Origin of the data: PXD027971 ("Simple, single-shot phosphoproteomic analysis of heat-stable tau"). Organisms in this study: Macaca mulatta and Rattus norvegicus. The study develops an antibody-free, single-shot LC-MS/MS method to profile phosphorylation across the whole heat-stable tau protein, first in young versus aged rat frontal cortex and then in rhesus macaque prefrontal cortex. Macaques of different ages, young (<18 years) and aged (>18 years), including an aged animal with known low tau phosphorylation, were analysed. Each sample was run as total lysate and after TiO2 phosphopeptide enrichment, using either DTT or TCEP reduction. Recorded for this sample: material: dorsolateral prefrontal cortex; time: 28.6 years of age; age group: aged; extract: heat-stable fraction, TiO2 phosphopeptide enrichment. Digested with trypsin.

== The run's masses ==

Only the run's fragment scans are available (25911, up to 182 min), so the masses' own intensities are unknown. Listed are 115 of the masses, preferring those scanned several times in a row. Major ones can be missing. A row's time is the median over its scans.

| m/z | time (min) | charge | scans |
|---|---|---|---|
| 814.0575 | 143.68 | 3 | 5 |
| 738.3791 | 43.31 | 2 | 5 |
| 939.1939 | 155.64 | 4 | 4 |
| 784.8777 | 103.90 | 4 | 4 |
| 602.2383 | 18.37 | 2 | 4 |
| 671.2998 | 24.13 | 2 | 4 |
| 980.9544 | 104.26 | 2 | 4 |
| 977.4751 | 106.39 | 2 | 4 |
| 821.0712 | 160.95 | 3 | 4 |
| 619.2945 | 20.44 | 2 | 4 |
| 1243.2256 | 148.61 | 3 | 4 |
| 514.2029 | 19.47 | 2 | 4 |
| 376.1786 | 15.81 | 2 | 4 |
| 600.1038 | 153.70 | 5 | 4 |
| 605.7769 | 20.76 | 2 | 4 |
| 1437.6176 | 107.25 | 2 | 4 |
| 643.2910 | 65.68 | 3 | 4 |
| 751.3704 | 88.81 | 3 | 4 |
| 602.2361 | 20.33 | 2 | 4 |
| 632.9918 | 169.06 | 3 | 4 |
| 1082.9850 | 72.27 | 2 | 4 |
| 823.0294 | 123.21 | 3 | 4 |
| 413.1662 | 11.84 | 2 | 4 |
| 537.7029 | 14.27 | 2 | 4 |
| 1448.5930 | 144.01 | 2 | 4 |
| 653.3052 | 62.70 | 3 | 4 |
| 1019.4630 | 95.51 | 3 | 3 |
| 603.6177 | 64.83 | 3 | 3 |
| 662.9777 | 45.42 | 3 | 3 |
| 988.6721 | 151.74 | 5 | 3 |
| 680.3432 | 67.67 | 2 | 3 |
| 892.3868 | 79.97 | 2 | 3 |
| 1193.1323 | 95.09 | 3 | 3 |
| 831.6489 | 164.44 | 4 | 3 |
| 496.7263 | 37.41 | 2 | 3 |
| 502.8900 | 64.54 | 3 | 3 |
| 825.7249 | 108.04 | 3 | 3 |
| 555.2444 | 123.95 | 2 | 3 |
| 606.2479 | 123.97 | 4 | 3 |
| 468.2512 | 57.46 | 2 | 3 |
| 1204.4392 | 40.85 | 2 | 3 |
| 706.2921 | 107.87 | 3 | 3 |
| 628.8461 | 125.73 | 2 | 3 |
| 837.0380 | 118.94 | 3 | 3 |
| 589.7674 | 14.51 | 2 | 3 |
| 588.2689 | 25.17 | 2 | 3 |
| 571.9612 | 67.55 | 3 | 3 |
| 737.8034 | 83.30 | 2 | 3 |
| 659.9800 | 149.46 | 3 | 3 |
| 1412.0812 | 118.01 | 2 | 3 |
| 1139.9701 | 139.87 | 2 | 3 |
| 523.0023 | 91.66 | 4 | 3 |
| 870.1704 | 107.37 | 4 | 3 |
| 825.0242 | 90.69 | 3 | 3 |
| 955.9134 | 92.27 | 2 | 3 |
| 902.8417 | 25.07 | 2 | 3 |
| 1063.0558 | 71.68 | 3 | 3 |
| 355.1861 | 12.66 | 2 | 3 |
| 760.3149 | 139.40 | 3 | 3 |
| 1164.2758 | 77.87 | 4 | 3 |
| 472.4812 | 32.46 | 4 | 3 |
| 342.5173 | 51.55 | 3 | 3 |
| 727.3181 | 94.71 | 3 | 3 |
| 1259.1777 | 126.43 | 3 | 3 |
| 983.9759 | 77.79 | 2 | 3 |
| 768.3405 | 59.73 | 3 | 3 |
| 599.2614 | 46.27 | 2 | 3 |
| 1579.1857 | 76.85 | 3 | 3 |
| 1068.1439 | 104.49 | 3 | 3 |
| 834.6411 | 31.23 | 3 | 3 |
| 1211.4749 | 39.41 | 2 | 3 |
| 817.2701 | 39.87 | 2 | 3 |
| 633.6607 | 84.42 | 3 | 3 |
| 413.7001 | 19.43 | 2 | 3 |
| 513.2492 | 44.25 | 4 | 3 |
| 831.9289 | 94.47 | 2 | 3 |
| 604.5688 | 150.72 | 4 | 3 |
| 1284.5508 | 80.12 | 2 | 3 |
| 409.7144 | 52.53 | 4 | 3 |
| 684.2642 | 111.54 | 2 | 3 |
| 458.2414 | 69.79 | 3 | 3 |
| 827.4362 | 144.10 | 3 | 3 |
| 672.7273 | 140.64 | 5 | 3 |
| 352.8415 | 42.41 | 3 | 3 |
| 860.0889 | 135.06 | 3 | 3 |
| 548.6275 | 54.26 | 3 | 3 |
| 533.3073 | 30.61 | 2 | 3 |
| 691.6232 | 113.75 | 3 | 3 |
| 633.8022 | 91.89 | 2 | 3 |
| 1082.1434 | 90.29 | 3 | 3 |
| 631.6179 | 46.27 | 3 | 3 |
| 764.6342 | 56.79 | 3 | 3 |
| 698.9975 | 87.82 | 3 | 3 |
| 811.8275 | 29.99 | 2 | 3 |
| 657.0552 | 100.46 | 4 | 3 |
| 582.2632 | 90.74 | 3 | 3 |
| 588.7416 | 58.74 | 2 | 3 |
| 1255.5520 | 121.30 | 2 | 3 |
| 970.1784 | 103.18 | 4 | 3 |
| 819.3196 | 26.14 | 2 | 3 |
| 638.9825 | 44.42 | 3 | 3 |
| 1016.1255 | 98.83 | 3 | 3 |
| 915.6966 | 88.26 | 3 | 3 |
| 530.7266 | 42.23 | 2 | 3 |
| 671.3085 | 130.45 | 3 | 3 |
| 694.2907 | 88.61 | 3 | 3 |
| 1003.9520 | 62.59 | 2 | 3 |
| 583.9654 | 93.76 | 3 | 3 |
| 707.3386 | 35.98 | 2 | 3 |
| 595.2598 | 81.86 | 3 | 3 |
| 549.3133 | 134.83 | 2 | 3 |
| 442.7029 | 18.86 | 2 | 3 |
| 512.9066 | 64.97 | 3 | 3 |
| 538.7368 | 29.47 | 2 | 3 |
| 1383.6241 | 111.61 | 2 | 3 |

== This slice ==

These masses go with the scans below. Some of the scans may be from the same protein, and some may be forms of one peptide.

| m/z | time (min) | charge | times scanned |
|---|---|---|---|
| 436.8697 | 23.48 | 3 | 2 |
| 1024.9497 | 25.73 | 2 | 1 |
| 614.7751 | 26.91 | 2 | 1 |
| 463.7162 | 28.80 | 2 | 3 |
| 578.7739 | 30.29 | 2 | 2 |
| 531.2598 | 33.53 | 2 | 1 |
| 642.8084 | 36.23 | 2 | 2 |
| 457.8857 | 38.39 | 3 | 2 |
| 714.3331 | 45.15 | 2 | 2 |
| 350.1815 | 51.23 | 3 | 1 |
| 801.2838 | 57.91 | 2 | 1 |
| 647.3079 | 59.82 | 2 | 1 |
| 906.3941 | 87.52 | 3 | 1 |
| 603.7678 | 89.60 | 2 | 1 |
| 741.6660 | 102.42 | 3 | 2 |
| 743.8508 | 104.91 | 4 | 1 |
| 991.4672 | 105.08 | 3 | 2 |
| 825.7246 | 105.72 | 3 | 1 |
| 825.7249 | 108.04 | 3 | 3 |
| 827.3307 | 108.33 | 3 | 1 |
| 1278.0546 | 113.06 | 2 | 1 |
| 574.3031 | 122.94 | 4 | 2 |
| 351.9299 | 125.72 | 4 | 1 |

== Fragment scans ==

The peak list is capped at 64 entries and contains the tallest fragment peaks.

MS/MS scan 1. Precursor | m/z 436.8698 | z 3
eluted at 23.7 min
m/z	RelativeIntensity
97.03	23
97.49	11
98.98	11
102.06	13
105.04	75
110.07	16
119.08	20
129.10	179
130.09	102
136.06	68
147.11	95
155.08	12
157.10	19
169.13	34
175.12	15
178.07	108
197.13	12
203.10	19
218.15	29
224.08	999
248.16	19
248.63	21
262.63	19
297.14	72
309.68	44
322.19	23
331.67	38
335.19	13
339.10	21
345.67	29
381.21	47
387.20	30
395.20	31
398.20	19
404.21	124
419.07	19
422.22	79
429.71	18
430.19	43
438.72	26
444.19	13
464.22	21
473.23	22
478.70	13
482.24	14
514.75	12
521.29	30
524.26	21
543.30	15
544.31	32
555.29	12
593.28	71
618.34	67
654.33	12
First choice: TERHS(ph)PVSSTK, 99%
Annotation: 102.06 immonium E, 110.07 immonium H, 129.10 y1-H2O, 130.09 y1-NH3, 147.11 y1, 203.10 a2, 248.16 y2, 262.63 b4++, 297.14 b5-H3PO4++, 309.68 y6++, 335.19 y3, 345.67 b6-H3PO4++, 387.20 b3, 395.20 b7-H3PO4++, 404.21 parent-H3PO4+++, 422.22 y4, 438.72 b8-H3PO4++, 444.19 b7++, 478.70 b8-H2O++, 482.24 b9-H3PO4++, 521.29 y5, 524.26 b4, 555.29 y10-H3PO4++, 593.28 b5-H3PO4, 618.34 y6

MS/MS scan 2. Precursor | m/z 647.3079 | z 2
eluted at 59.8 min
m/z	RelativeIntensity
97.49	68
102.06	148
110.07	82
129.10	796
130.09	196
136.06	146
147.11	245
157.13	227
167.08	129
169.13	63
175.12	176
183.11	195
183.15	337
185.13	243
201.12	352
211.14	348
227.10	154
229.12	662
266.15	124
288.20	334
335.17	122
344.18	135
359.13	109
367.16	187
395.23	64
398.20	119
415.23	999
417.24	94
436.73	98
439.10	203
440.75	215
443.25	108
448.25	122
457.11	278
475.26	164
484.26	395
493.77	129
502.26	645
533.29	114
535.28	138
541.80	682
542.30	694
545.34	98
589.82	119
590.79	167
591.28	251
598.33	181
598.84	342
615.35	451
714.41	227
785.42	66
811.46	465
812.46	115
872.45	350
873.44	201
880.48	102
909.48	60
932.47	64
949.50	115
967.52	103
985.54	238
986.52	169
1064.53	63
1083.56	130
First choice: LDSS(ph)PVLSPGNK, 98%
Annotation: 129.10 y1-H2O, 130.09 y1-NH3, 147.11 y1, 201.12 a2, 229.12 b2, 398.20 y4-NH3, 415.23 y4, 440.75 y9-H3PO4++, 502.26 y5, 615.35 y6, 714.41 y7, 811.46 y8, 880.48 y9-H3PO4, 967.52 y10-H3PO4

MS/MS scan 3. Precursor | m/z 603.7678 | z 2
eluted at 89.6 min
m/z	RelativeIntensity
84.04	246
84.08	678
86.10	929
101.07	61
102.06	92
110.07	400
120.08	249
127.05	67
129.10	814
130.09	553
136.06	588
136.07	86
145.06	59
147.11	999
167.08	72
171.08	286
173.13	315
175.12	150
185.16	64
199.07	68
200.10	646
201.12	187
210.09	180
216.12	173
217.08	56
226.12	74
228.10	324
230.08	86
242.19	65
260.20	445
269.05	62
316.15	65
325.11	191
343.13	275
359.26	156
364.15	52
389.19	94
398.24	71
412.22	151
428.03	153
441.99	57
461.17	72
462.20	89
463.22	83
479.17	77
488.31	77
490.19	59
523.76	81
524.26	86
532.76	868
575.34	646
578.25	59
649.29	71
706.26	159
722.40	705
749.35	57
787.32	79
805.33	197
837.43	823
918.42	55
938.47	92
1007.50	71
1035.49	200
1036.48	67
First choice: TS(ph)TDFSEVIK, 80%; else T(ph)STDFSEVIK, 15%
Localization is not certain.
Annotation, assuming the first: 84.04 immonium E-H2O, 84.08 immonium K-NH3, 86.10 immonium L/I, 102.06 immonium E, 120.08 immonium F, 129.10 y1-H2O, 130.09 y1-NH3, 147.11 y1, 171.08 b2-H3PO4, 199.07 TD-H2O internal, 217.08 TD internal, 242.19 y2-H2O, 260.20 y2, 269.05 b2, 316.15 SEV internal, 359.26 y3, 364.15 TDF internal, 463.22 FSEV internal, 479.17 DFSE internal, 488.31 y4, 575.34 y5, 722.40 y6, 837.43 y7, 938.47 y8, 1007.50 y9-H3PO4

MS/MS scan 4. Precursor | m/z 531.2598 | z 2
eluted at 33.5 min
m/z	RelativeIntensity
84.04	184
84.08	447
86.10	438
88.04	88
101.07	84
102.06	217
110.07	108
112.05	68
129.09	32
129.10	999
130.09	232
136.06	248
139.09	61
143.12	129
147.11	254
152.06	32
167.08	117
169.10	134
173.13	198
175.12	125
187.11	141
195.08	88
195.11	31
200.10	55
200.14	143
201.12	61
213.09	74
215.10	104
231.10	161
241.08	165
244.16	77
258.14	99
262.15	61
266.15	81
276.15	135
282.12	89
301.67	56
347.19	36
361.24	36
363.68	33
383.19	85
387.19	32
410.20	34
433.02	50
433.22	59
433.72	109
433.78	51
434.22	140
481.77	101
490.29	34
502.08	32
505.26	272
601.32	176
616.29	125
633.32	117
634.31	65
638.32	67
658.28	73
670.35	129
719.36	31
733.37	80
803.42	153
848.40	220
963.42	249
First choice: EEGLQASAEK, 99%
Annotation: 84.04 immonium E-H2O, 84.08 immonium K-NH3, 86.10 immonium L/I, 101.07 immonium Q, 102.06 a1, 129.10 y1-H2O, 130.09 y1-NH3, 147.11 y1, 231.10 a2, 241.08 b2-H2O, 258.14 y2-H2O, 276.15 y2, 347.19 y3, 434.22 y4, 505.26 y5, 616.29 y6-NH3, 633.32 y6, 803.42 y8

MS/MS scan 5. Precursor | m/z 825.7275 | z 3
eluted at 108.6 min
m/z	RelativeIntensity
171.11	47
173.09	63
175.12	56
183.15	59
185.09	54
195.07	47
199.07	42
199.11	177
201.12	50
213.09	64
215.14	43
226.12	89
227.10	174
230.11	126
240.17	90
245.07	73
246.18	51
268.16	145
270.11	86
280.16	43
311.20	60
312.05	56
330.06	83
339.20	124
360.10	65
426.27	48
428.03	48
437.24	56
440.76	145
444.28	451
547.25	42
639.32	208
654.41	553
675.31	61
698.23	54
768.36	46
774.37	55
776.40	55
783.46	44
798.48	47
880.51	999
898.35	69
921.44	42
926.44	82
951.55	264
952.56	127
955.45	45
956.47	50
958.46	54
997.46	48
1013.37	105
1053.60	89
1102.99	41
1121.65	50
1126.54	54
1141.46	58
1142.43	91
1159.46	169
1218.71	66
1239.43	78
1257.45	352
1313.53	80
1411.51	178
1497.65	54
First choice: KGSS(ph)EESLDEDPGLAPEPLPTVK, 45%; else KGS(ph)SEESLDEDPGLAPEPLPTVK, 40%
Localization is not certain.
Annotation, assuming the first: 171.11 GL internal, 185.09 DP-CO internal, 199.11 PT internal, 201.12 SL internal, 213.09 DP internal, 227.10 PE internal, 245.07 DE internal, 246.18 y2, 268.16 PGL internal, 270.11 DPG internal, 339.20 PGLA internal, 360.10 DED internal, 426.27 y4-H2O, 437.24 PEPL internal, 440.76 y8++, 444.28 y4, 654.41 y6, 698.23 b6, 783.46 y7, 880.51 y8, 898.35 b8, 951.55 y9, 1013.37 b9, 1121.65 y11, 1159.46 b11-H3PO4, 1218.71 y12, 1239.43 b11-H2O, 1257.45 b11, 1313.53 b13-H3PO4, 1411.51 b13, 1497.65 b15-H3PO4

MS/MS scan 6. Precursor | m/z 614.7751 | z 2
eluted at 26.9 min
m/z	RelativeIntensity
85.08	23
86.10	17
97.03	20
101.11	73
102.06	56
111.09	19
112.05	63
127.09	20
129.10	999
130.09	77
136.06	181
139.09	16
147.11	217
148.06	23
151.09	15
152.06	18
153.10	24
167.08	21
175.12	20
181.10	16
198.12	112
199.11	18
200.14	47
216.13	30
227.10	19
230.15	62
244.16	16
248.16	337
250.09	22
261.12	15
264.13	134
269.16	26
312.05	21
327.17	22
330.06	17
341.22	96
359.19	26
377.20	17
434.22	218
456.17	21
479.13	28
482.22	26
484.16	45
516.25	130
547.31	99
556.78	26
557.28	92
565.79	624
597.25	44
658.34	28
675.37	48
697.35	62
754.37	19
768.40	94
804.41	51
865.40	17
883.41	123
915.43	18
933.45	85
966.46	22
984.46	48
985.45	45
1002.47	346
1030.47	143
First choice: KS(ph)EEQIGETK, 99%
Annotation: 86.10 immonium L/I, 101.11 a1, 102.06 immonium E, 129.10 y1-H2O, 130.09 y1-NH3, 147.11 y1, 198.12 b2-H3PO4, 230.15 y2-H2O, 248.16 y2, 327.17 b3-H3PO4, 359.19 y3-H2O, 377.20 y3, 434.22 y4, 547.31 y5, 565.79 parent-H3PO4++, 658.34 y6-NH3, 675.37 y6, 697.35 b6-H3PO4, 754.37 b7-H3PO4, 804.41 y7, 883.41 b8-H3PO4, 933.45 y8, 984.46 b9-H3PO4, 1002.47 y9-H3PO4

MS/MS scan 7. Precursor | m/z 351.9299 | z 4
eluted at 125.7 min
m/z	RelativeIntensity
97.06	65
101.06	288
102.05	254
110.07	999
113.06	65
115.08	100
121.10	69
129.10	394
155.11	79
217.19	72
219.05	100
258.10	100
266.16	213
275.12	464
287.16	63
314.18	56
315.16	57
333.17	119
First choice: unknown

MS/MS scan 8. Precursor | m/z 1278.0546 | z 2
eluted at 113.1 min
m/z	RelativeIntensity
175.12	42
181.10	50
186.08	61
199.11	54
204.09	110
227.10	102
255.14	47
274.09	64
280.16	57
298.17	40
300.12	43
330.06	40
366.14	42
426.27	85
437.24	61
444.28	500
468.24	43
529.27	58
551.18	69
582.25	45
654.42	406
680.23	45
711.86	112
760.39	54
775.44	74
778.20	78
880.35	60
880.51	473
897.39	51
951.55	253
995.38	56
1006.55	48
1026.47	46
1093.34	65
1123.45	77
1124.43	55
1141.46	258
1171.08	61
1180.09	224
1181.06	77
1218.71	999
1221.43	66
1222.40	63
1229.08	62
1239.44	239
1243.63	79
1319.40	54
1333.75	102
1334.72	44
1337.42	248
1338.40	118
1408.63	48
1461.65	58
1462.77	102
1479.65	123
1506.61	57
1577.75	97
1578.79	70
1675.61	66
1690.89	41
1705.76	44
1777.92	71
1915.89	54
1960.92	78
First choice: KGS(ph)S(ph)EESLDEDPGLAPEPLPTVK, 90%
Annotation: 181.10 PT-H2O internal, 199.11 PT internal, 227.10 PE internal, 255.14 b3-H3PO4, 280.16 PTV-H2O internal, 298.17 PTV internal, 426.27 y4-H2O, 437.24 PEPL internal, 444.28 y4, 551.18 b5-H3PO4, 654.42 y6, 680.23 b6-H3PO4, 778.20 b6, 880.35 b8-H3PO4, 880.51 y8, 951.55 y9, 995.38 b9-H3PO4, 1093.34 b9, 1218.71 y12, 1229.08 parent-H3PO4++, 1239.44 b11-H3PO4, 1319.40 b11-H2O, 1333.75 y13, 1337.42 b11, 1462.77 y14, 1675.61 b15, 1690.89 y16, 1777.92 y17

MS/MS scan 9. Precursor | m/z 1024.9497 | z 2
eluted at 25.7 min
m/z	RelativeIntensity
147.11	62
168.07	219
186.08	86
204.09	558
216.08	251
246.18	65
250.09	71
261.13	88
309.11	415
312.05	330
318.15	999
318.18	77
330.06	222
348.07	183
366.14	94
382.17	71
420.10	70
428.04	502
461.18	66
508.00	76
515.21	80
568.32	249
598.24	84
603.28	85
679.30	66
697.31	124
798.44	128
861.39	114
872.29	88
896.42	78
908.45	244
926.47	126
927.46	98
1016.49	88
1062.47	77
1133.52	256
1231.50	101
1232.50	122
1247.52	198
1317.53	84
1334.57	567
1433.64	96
First choice: GPSGTDTVSGQSNSGNNGNNGK, 90%
Annotation: 147.11 y1, 318.18 y3, 382.17 b5-H2O, 515.21 b6, 598.24 b7-H2O, 603.28 y6, 697.31 b8-H2O, 861.39 y9, 1062.47 y11, 1247.52 y13, 1317.53 y14-NH3, 1334.57 y14, 1433.64 y15

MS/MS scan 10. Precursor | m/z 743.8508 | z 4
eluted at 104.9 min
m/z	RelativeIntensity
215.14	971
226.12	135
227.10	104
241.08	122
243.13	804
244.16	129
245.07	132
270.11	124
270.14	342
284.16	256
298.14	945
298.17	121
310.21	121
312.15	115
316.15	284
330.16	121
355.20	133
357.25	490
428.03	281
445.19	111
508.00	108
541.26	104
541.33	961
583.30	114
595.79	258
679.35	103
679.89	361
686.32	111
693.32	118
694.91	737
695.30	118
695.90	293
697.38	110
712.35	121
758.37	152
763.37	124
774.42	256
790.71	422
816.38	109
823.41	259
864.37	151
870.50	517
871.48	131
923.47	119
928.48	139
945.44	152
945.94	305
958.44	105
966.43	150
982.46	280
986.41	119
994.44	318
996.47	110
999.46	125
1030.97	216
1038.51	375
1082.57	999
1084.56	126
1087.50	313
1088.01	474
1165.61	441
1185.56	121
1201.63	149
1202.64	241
First choice: DSLEASPVLEDNSSHKT(ph)PDSLEPSPLK, 80%; else DSLEASPVLEDNS(ph)SHKTPDSLEPSPLK, 10%; else DSLEASPVLEDNSS(ph)HKTPDSLEPSPLK, 10%
Localization is not certain.
Annotation, assuming the first: 215.14 LE-CO internal, 227.10 EP internal, 243.13 LE internal, 245.07 ED internal, 284.16 SPV internal, 298.14 b3-H2O, 310.21 PVL internal, 312.15 SLE-H2O internal, 316.15 b3, 330.16 SLE internal, 355.20 ASPV internal, 357.25 y3, 445.19 b4, 541.33 y5, 583.30 y11-H3PO4++, 790.71 y21+++, 945.44 b18-H3PO4++, 945.94 b18-H3PO4++ 13C, 966.43 y17++, 994.44 b18++, 1038.51 y19-H3PO4++, 1082.57 y10, 1087.50 y19++, 1088.01 y19++ 13C, 1165.61 y11-H3PO4, 1185.56 y21++

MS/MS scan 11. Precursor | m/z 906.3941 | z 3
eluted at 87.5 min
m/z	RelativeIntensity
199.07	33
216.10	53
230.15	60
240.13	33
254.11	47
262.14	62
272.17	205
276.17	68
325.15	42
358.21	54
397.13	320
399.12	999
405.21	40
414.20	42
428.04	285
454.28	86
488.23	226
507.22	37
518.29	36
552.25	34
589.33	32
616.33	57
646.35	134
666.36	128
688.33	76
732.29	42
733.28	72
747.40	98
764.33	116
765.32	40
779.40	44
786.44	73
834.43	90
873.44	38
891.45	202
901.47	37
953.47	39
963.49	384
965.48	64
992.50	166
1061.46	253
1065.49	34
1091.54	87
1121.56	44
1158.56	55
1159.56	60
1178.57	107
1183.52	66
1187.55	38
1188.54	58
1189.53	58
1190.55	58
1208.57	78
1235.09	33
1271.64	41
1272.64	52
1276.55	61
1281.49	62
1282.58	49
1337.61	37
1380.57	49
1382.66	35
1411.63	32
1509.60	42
First choice: SDISERPS(ph)VDDVESETGSTGALETR, 65%; else S(ph)DISERPSVDDVESETGSTGALETR, 20%; else SDIS(ph)ERPSVDDVESETGSTGALETR, 10%
Localization is not certain.
Annotation, assuming the first: 276.17 y2, 405.21 y3, 488.23 y10-NH3++, 518.29 y4, 589.33 y5, 646.35 y6, 688.33 b6, 747.40 y7, 834.43 y8, 873.44 y9-H2O, 891.45 y9, 953.47 b9-H3PO4, 992.50 y10, 1183.52 b11-H3PO4, 1208.57 y12, 1281.49 b11, 1282.58 b12-H3PO4, 1337.61 y13, 1380.57 b12, 1411.63 b13-H3PO4, 1509.60 b13

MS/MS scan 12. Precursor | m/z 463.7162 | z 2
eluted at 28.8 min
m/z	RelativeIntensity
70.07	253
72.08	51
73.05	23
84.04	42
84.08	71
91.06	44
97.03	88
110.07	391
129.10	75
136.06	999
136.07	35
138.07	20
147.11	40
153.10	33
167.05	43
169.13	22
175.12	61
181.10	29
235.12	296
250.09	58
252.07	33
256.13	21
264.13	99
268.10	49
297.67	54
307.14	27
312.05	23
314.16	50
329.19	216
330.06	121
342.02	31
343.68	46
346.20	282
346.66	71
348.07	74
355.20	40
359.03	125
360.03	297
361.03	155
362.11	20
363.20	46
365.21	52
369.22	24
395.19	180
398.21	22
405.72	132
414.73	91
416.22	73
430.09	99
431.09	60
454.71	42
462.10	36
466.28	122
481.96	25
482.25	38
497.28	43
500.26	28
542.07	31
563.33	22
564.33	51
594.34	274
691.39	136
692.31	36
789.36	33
First choice: HPPVS(ph)PGR, 99%
Annotation: 70.07 immonium P, 72.08 immonium V, 110.07 immonium H, 175.12 y1, 235.12 b2, 297.67 y6-H3PO4++, 314.16 b3-H2O, 329.19 y3, 346.20 y7-H3PO4++, 346.66 y6++, 395.19 y7++, 398.21 y4-H3PO4, 414.73 parent-H3PO4++, 454.71 parent-H2O++, 497.28 y5-H3PO4, 500.26 b5-H3PO4, 594.34 y6-H3PO4, 691.39 y7-H3PO4, 692.31 y6, 789.36 y7

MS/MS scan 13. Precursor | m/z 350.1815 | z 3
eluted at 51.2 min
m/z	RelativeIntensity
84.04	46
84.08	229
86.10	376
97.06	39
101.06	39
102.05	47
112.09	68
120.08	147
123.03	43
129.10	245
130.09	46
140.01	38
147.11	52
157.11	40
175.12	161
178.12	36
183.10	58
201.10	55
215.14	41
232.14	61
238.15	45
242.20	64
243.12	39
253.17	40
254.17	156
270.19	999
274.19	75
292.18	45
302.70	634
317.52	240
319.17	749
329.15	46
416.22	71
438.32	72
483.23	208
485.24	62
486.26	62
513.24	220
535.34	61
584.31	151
First choice: RLPVS(ph)PSGR, 99%
Annotation: 86.10 immonium L/I, 112.09 immonium R-NH3, 157.11 y1-H2O, 175.12 y1, 232.14 y2, 242.20 a2, 243.12 y5-H3PO4++, 253.17 b2-NH3, 270.19 b2, 317.52 parent-H3PO4+++, 319.17 y3, 416.22 y4, 485.24 y5-H3PO4, 535.34 b5-H3PO4, 584.31 y6-H3PO4

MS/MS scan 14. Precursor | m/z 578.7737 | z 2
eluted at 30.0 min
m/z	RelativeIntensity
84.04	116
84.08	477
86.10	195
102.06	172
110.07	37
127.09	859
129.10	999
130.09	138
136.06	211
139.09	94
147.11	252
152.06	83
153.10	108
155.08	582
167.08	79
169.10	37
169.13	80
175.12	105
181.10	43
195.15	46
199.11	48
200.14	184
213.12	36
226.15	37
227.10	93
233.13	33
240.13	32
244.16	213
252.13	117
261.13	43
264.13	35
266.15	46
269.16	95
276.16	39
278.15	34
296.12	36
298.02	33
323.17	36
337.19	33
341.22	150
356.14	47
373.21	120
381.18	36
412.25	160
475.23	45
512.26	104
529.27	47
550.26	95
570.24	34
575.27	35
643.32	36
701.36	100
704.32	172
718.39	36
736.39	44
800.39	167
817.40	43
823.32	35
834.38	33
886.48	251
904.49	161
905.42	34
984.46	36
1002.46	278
First choice: GPPASS(ph)PAPAPK, 50%; else GPPAS(ph)SPAPAPK, 45%
Localization is not certain.
Annotation, assuming the first: 84.08 immonium K-NH3, 127.09 a2, 129.10 y1-H2O, 130.09 y1-NH3, 147.11 y1, 155.08 b2, 226.15 y2-H2O, 240.13 APA internal, 244.16 y2, 252.13 b3, 266.15 PPA internal, 323.17 b4, 337.19 PAPA internal, 412.25 y4, 550.26 y11++, 834.38 y8, 904.49 y10-H3PO4, 905.42 y9, 984.46 y10-H2O, 1002.46 y10

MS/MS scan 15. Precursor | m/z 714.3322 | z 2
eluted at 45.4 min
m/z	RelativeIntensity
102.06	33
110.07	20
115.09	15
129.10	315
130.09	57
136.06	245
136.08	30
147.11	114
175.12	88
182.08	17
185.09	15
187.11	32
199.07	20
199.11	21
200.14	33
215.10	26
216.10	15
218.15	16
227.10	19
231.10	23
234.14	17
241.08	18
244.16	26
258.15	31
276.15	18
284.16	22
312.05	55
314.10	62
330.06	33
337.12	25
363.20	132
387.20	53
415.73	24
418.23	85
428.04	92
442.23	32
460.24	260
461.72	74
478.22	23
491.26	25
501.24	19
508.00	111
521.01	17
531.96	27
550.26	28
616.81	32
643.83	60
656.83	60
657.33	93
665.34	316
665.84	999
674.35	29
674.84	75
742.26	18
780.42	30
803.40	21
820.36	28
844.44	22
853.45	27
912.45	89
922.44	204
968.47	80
First choice: TERYPPVS(ph)PSSK, 99%
Annotation: 102.06 immonium E, 129.10 y1-H2O, 130.09 y1-NH3, 136.08 immonium Y, 147.11 y1, 231.10 b2, 234.14 y2, 387.20 b3, 418.23 y4, 550.26 b4, 665.34 parent-H3PO4++, 780.42 y8-H3PO4, 912.45 b8-H3PO4

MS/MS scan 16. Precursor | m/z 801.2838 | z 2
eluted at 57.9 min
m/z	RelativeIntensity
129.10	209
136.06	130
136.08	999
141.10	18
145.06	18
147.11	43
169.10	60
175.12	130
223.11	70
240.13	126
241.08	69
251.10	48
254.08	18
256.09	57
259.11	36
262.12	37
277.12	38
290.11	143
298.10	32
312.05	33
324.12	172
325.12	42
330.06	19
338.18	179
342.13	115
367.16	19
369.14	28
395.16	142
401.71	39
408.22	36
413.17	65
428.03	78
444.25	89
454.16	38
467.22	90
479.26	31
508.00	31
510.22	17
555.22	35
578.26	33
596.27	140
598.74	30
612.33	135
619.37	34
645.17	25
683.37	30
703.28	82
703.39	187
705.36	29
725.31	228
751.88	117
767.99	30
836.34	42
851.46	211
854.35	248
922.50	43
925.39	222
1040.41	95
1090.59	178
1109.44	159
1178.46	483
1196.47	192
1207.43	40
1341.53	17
First choice: GSYSS(ph)DAEEEEYR, 99%
Annotation: 136.08 immonium Y, 145.06 b2, 175.12 y1, 223.11 SY-CO internal, 251.10 SY internal, 290.11 b3-H2O, 338.18 y2, 367.16 a4, 395.16 b4, 467.22 y3, 555.22 y9-H3PO4++, 578.26 y4-H2O, 596.27 y4, 598.74 y10-H3PO4++, 725.31 y5, 836.34 y6-H2O, 854.35 y6, 925.39 y7, 1040.41 y8, 1109.44 y9-H3PO4, 1196.47 y10-H3PO4

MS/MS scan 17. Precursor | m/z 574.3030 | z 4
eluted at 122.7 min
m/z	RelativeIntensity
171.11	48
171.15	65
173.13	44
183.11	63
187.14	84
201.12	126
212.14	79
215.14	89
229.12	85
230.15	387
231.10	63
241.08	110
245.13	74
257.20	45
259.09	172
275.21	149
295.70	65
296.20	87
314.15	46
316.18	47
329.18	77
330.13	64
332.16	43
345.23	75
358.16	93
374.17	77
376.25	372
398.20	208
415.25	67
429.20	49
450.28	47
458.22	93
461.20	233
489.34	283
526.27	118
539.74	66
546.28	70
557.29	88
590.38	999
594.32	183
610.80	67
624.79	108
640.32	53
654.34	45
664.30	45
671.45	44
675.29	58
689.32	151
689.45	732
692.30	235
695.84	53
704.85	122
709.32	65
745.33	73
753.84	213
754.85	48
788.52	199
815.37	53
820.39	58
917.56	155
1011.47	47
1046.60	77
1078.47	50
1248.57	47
First choice: none found

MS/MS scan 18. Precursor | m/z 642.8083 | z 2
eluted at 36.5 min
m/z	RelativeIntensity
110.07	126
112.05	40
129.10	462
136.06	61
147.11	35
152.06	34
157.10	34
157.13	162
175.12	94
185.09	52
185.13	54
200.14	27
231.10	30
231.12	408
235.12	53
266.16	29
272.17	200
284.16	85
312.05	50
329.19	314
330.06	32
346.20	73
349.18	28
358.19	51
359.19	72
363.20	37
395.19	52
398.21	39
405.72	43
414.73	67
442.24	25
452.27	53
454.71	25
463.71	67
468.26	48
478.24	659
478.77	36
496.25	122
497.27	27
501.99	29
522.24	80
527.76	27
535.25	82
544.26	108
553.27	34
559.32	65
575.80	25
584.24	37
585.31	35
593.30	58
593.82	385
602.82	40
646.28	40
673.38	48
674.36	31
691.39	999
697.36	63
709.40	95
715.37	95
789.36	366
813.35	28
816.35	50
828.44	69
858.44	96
Against scan 12, this peptide measures about 358.18 Da heavier. The peaks in common include scan 12's y1, y3, y7 and y7++. Moved by the same mass: scan 12's b2 to 593.30 (b5 here).
First choice: TEKHPPVS(ph)PGR, 99%
Annotation: 110.07 immonium H, 175.12 y1, 231.10 b2, 235.12 HP internal, 329.19 y3, 346.20 y7-H3PO4++, 359.19 b3, 395.19 y7++, 398.21 y4-H3PO4, 414.73 y8-H3PO4++, 454.71 y8-H2O++, 463.71 y8++, 468.26 a4, 478.24 b4-H2O, 478.77 y9-H3PO4++, 496.25 b4, 527.76 y9++, 593.30 b5, 593.82 parent-H3PO4++, 691.39 y7-H3PO4, 789.36 y7, 828.44 y8-H3PO4, 858.44 b8-H3PO4

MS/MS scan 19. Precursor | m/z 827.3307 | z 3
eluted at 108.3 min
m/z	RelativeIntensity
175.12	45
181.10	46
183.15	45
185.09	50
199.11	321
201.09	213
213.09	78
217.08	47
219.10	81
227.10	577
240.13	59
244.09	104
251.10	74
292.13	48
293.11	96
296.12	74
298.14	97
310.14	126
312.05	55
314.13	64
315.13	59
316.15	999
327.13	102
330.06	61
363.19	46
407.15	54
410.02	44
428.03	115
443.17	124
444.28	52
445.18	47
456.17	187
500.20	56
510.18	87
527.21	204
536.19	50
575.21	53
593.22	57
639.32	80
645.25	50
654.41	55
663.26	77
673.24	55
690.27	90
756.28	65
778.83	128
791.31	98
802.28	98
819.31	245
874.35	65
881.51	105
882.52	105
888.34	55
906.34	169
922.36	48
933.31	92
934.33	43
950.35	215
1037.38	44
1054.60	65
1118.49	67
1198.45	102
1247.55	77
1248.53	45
First choice: not identified

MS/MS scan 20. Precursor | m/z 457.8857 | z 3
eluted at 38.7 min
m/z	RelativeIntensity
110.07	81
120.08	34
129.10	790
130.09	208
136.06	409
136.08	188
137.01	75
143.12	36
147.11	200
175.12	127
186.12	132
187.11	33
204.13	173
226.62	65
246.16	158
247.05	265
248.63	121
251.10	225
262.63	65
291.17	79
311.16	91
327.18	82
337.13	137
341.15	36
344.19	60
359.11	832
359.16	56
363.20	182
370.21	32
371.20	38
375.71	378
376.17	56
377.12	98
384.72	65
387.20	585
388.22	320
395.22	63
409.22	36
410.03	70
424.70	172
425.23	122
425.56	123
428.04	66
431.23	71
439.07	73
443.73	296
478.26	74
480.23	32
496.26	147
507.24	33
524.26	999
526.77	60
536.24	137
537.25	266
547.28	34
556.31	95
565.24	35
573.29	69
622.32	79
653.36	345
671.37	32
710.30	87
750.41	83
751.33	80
First choice: TERHPPVS(ph)PSGK, 99%
Annotation: 110.07 immonium H, 129.10 y1-H2O, 130.09 y1-NH3, 147.11 y1, 186.12 y2-H2O, 187.11 y2-NH3, 204.13 y2, 262.63 b4++, 291.17 y3, 311.16 b5++, 327.18 y7-H3PO4++, 370.21 y4-H2O, 375.71 y8-H3PO4++, 376.17 y7++, 387.20 b3, 388.22 y4, 409.22 b7++, 424.70 y8++, 425.23 parent-H3PO4+++, 425.56 parent-H3PO4+++ 13C, 443.73 b8-H3PO4++, 496.26 a4, 524.26 b4, 556.31 y6-H3PO4, 653.36 y7-H3PO4, 750.41 y8-H3PO4, 751.33 y7

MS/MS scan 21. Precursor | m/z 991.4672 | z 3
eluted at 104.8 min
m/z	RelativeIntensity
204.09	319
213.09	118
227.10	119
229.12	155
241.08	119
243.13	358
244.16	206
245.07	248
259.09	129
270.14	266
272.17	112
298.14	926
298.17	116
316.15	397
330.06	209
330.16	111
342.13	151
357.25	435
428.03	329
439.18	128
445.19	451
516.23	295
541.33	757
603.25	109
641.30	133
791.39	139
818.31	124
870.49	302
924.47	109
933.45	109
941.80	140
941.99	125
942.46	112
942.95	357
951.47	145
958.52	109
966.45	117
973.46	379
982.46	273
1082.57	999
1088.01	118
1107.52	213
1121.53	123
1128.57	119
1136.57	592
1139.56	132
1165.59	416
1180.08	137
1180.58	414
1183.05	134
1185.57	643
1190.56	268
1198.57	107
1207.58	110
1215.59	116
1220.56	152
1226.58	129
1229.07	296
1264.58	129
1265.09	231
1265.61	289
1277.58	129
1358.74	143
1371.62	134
First choice: DSLEASPVLEDNSSHKT(ph)PDSLEPSPLK, 80%
Annotation: 213.09 PD internal, 227.10 EP internal, 243.13 LE internal, 245.07 ED internal, 298.14 b3-H2O, 316.15 b3, 330.16 SLE internal, 357.25 y3, 445.19 b4, 516.23 b5, 541.33 y5, 603.25 b6, 870.49 y8, 966.45 y17++, 1082.57 y10, 1136.57 y21-H3PO4++, 1165.59 y11-H3PO4, 1180.08 y22-H3PO4++, 1185.57 y21++, 1215.59 y23-H3PO4++, 1220.56 y22-NH3++, 1229.07 y22++, 1264.58 y23++, 1265.09 y23++ 13C

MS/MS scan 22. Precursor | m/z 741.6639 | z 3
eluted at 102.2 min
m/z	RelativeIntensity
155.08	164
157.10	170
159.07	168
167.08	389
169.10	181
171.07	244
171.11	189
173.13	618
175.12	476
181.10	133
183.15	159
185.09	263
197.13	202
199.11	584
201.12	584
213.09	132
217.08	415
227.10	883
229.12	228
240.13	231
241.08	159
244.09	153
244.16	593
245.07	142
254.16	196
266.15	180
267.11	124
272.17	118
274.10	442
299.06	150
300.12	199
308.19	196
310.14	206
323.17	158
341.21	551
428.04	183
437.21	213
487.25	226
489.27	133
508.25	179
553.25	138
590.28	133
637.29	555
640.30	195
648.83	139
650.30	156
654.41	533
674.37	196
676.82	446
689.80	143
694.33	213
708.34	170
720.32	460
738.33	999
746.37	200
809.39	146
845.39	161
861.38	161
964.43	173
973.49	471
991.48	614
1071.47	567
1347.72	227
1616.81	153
First choice: HEGLAETPETSPESLSFS(ph)PK, 80%; else HEGLAETPETSPESLS(ph)FSPK, 15%
Localization is not certain.
Annotation, assuming the first: 157.10 y3-H3PO4++, 244.16 y2, 267.11 b2, 310.14 b6-H2O++, 437.21 b4, 487.25 y9-H3PO4++, 508.25 b5, 637.29 b6, 689.80 b13++, 694.33 y13-H3PO4++, 720.32 b7-H2O, 738.33 b7, 809.39 y15-H3PO4++, 845.39 y7, 964.43 b9, 973.49 y9-H3PO4, 1071.47 y9

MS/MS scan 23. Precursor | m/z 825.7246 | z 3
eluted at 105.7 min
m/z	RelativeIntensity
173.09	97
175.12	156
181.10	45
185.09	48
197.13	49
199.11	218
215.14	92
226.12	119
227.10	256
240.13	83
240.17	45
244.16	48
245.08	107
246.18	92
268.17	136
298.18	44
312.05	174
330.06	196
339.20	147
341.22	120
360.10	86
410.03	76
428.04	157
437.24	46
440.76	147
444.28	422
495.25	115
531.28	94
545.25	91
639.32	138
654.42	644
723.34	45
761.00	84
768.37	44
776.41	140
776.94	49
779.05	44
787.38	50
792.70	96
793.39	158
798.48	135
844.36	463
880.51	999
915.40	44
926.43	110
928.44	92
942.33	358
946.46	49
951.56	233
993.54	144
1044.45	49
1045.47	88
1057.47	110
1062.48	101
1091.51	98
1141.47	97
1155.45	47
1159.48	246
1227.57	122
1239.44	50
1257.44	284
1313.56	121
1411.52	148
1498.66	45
First choice: KGSS(ph)EESLDEDPGLAPEPLPTVK, 30%; else KGSSEES(ph)LDEDPGLAPEPLPTVK, 30%; else KGS(ph)SEESLDEDPGLAPEPLPTVK, 25%
Localization is not certain.
Annotation, assuming the first: 246.18 y2, 268.17 PGL internal, 298.18 PTV internal, 339.20 PGLA internal, 360.10 DED internal, 437.24 PEPL internal, 440.76 y8++, 444.28 y4, 654.42 y6, 880.51 y8, 915.40 b9-H3PO4, 951.56 y9, 1044.45 b10-H3PO4, 1159.48 b11-H3PO4, 1239.44 b11-H2O, 1257.44 b11, 1313.56 b13-H3PO4, 1411.52 b13

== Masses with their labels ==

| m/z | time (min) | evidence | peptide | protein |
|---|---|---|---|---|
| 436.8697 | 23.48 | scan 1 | TERHS(ph)PVSSTK | ANK2 |
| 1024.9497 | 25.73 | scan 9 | GPSGTDTVSGQSNSGNNGNNGK | Trinucleotide repeat containing adaptor 6B (G7N3X3) |
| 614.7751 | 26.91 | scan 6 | KS(ph)EEQIGETK | ANK2 |
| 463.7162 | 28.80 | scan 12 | HPPVS(ph)PGR | ANK2 |
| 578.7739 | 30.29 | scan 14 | GPPASS(ph)PAPAPK (site uncertain) | ZYX |
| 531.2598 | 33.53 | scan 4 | EEGLQASAEK | ANK2 |
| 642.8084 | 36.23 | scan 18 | TEKHPPVS(ph)PGR | ANK2 |
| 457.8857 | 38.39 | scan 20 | TERHPPVS(ph)PSGK | ANK2 |
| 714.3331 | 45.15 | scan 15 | TERYPPVS(ph)PSSK | ANK2 |
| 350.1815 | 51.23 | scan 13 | RLPVS(ph)PSGR | ANK2 |
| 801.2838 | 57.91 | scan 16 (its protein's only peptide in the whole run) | GSYSS(ph)DAEEEEYR | TJP2 (rests on one peptide) |
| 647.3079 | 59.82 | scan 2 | LDSS(ph)PVLSPGNK | MINK1 |
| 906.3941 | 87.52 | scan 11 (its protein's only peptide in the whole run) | SDISERPS(ph)VDDVESETGSTGALETR (site uncertain) | C2CD2L (rests on one peptide) |
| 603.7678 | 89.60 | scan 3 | TS(ph)TDFSEVIK (site uncertain) | ANK2 |
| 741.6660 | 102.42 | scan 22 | HEGLAETPETSPESLSFS(ph)PK (site uncertain) | ANK2 |
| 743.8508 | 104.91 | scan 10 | DSLEASPVLEDNSSHKT(ph)PDSLEPSPLK (site uncertain) | ANK2 |
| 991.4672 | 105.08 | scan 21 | DSLEASPVLEDNSSHKT(ph)PDSLEPSPLK (uncertain) | ANK2, if the peptide is right |
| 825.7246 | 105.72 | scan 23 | KGSS(ph)EESLDEDPGLAPEPLPTVK (site uncertain) | ANK2 |
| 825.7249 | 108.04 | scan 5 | KGSS(ph)EESLDEDPGLAPEPLPTVK (site uncertain) | ANK2 |
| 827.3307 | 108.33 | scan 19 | unassigned | - |
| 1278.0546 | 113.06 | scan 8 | KGS(ph)S(ph)EESLDEDPGLAPEPLPTVK | ANK2 |
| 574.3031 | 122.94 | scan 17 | unassigned | - |
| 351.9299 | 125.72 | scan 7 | unassigned | - |

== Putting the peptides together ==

- Scans 1, 3, 4, 5, 6, 8, 10, 12, 13, 15, 18, 20, 22 and 23: 12 peptides of Ankyrin 2 (ANK2, F7H4E8). These scans cover residues 1712-1721, 1726-1748, 1835-1846, 1883-1905, 1918-1928, 1932-1940, 2128-2137, 2229-2258 and 2431-2457 of its 4045 residues. Scan 21 may belong here too.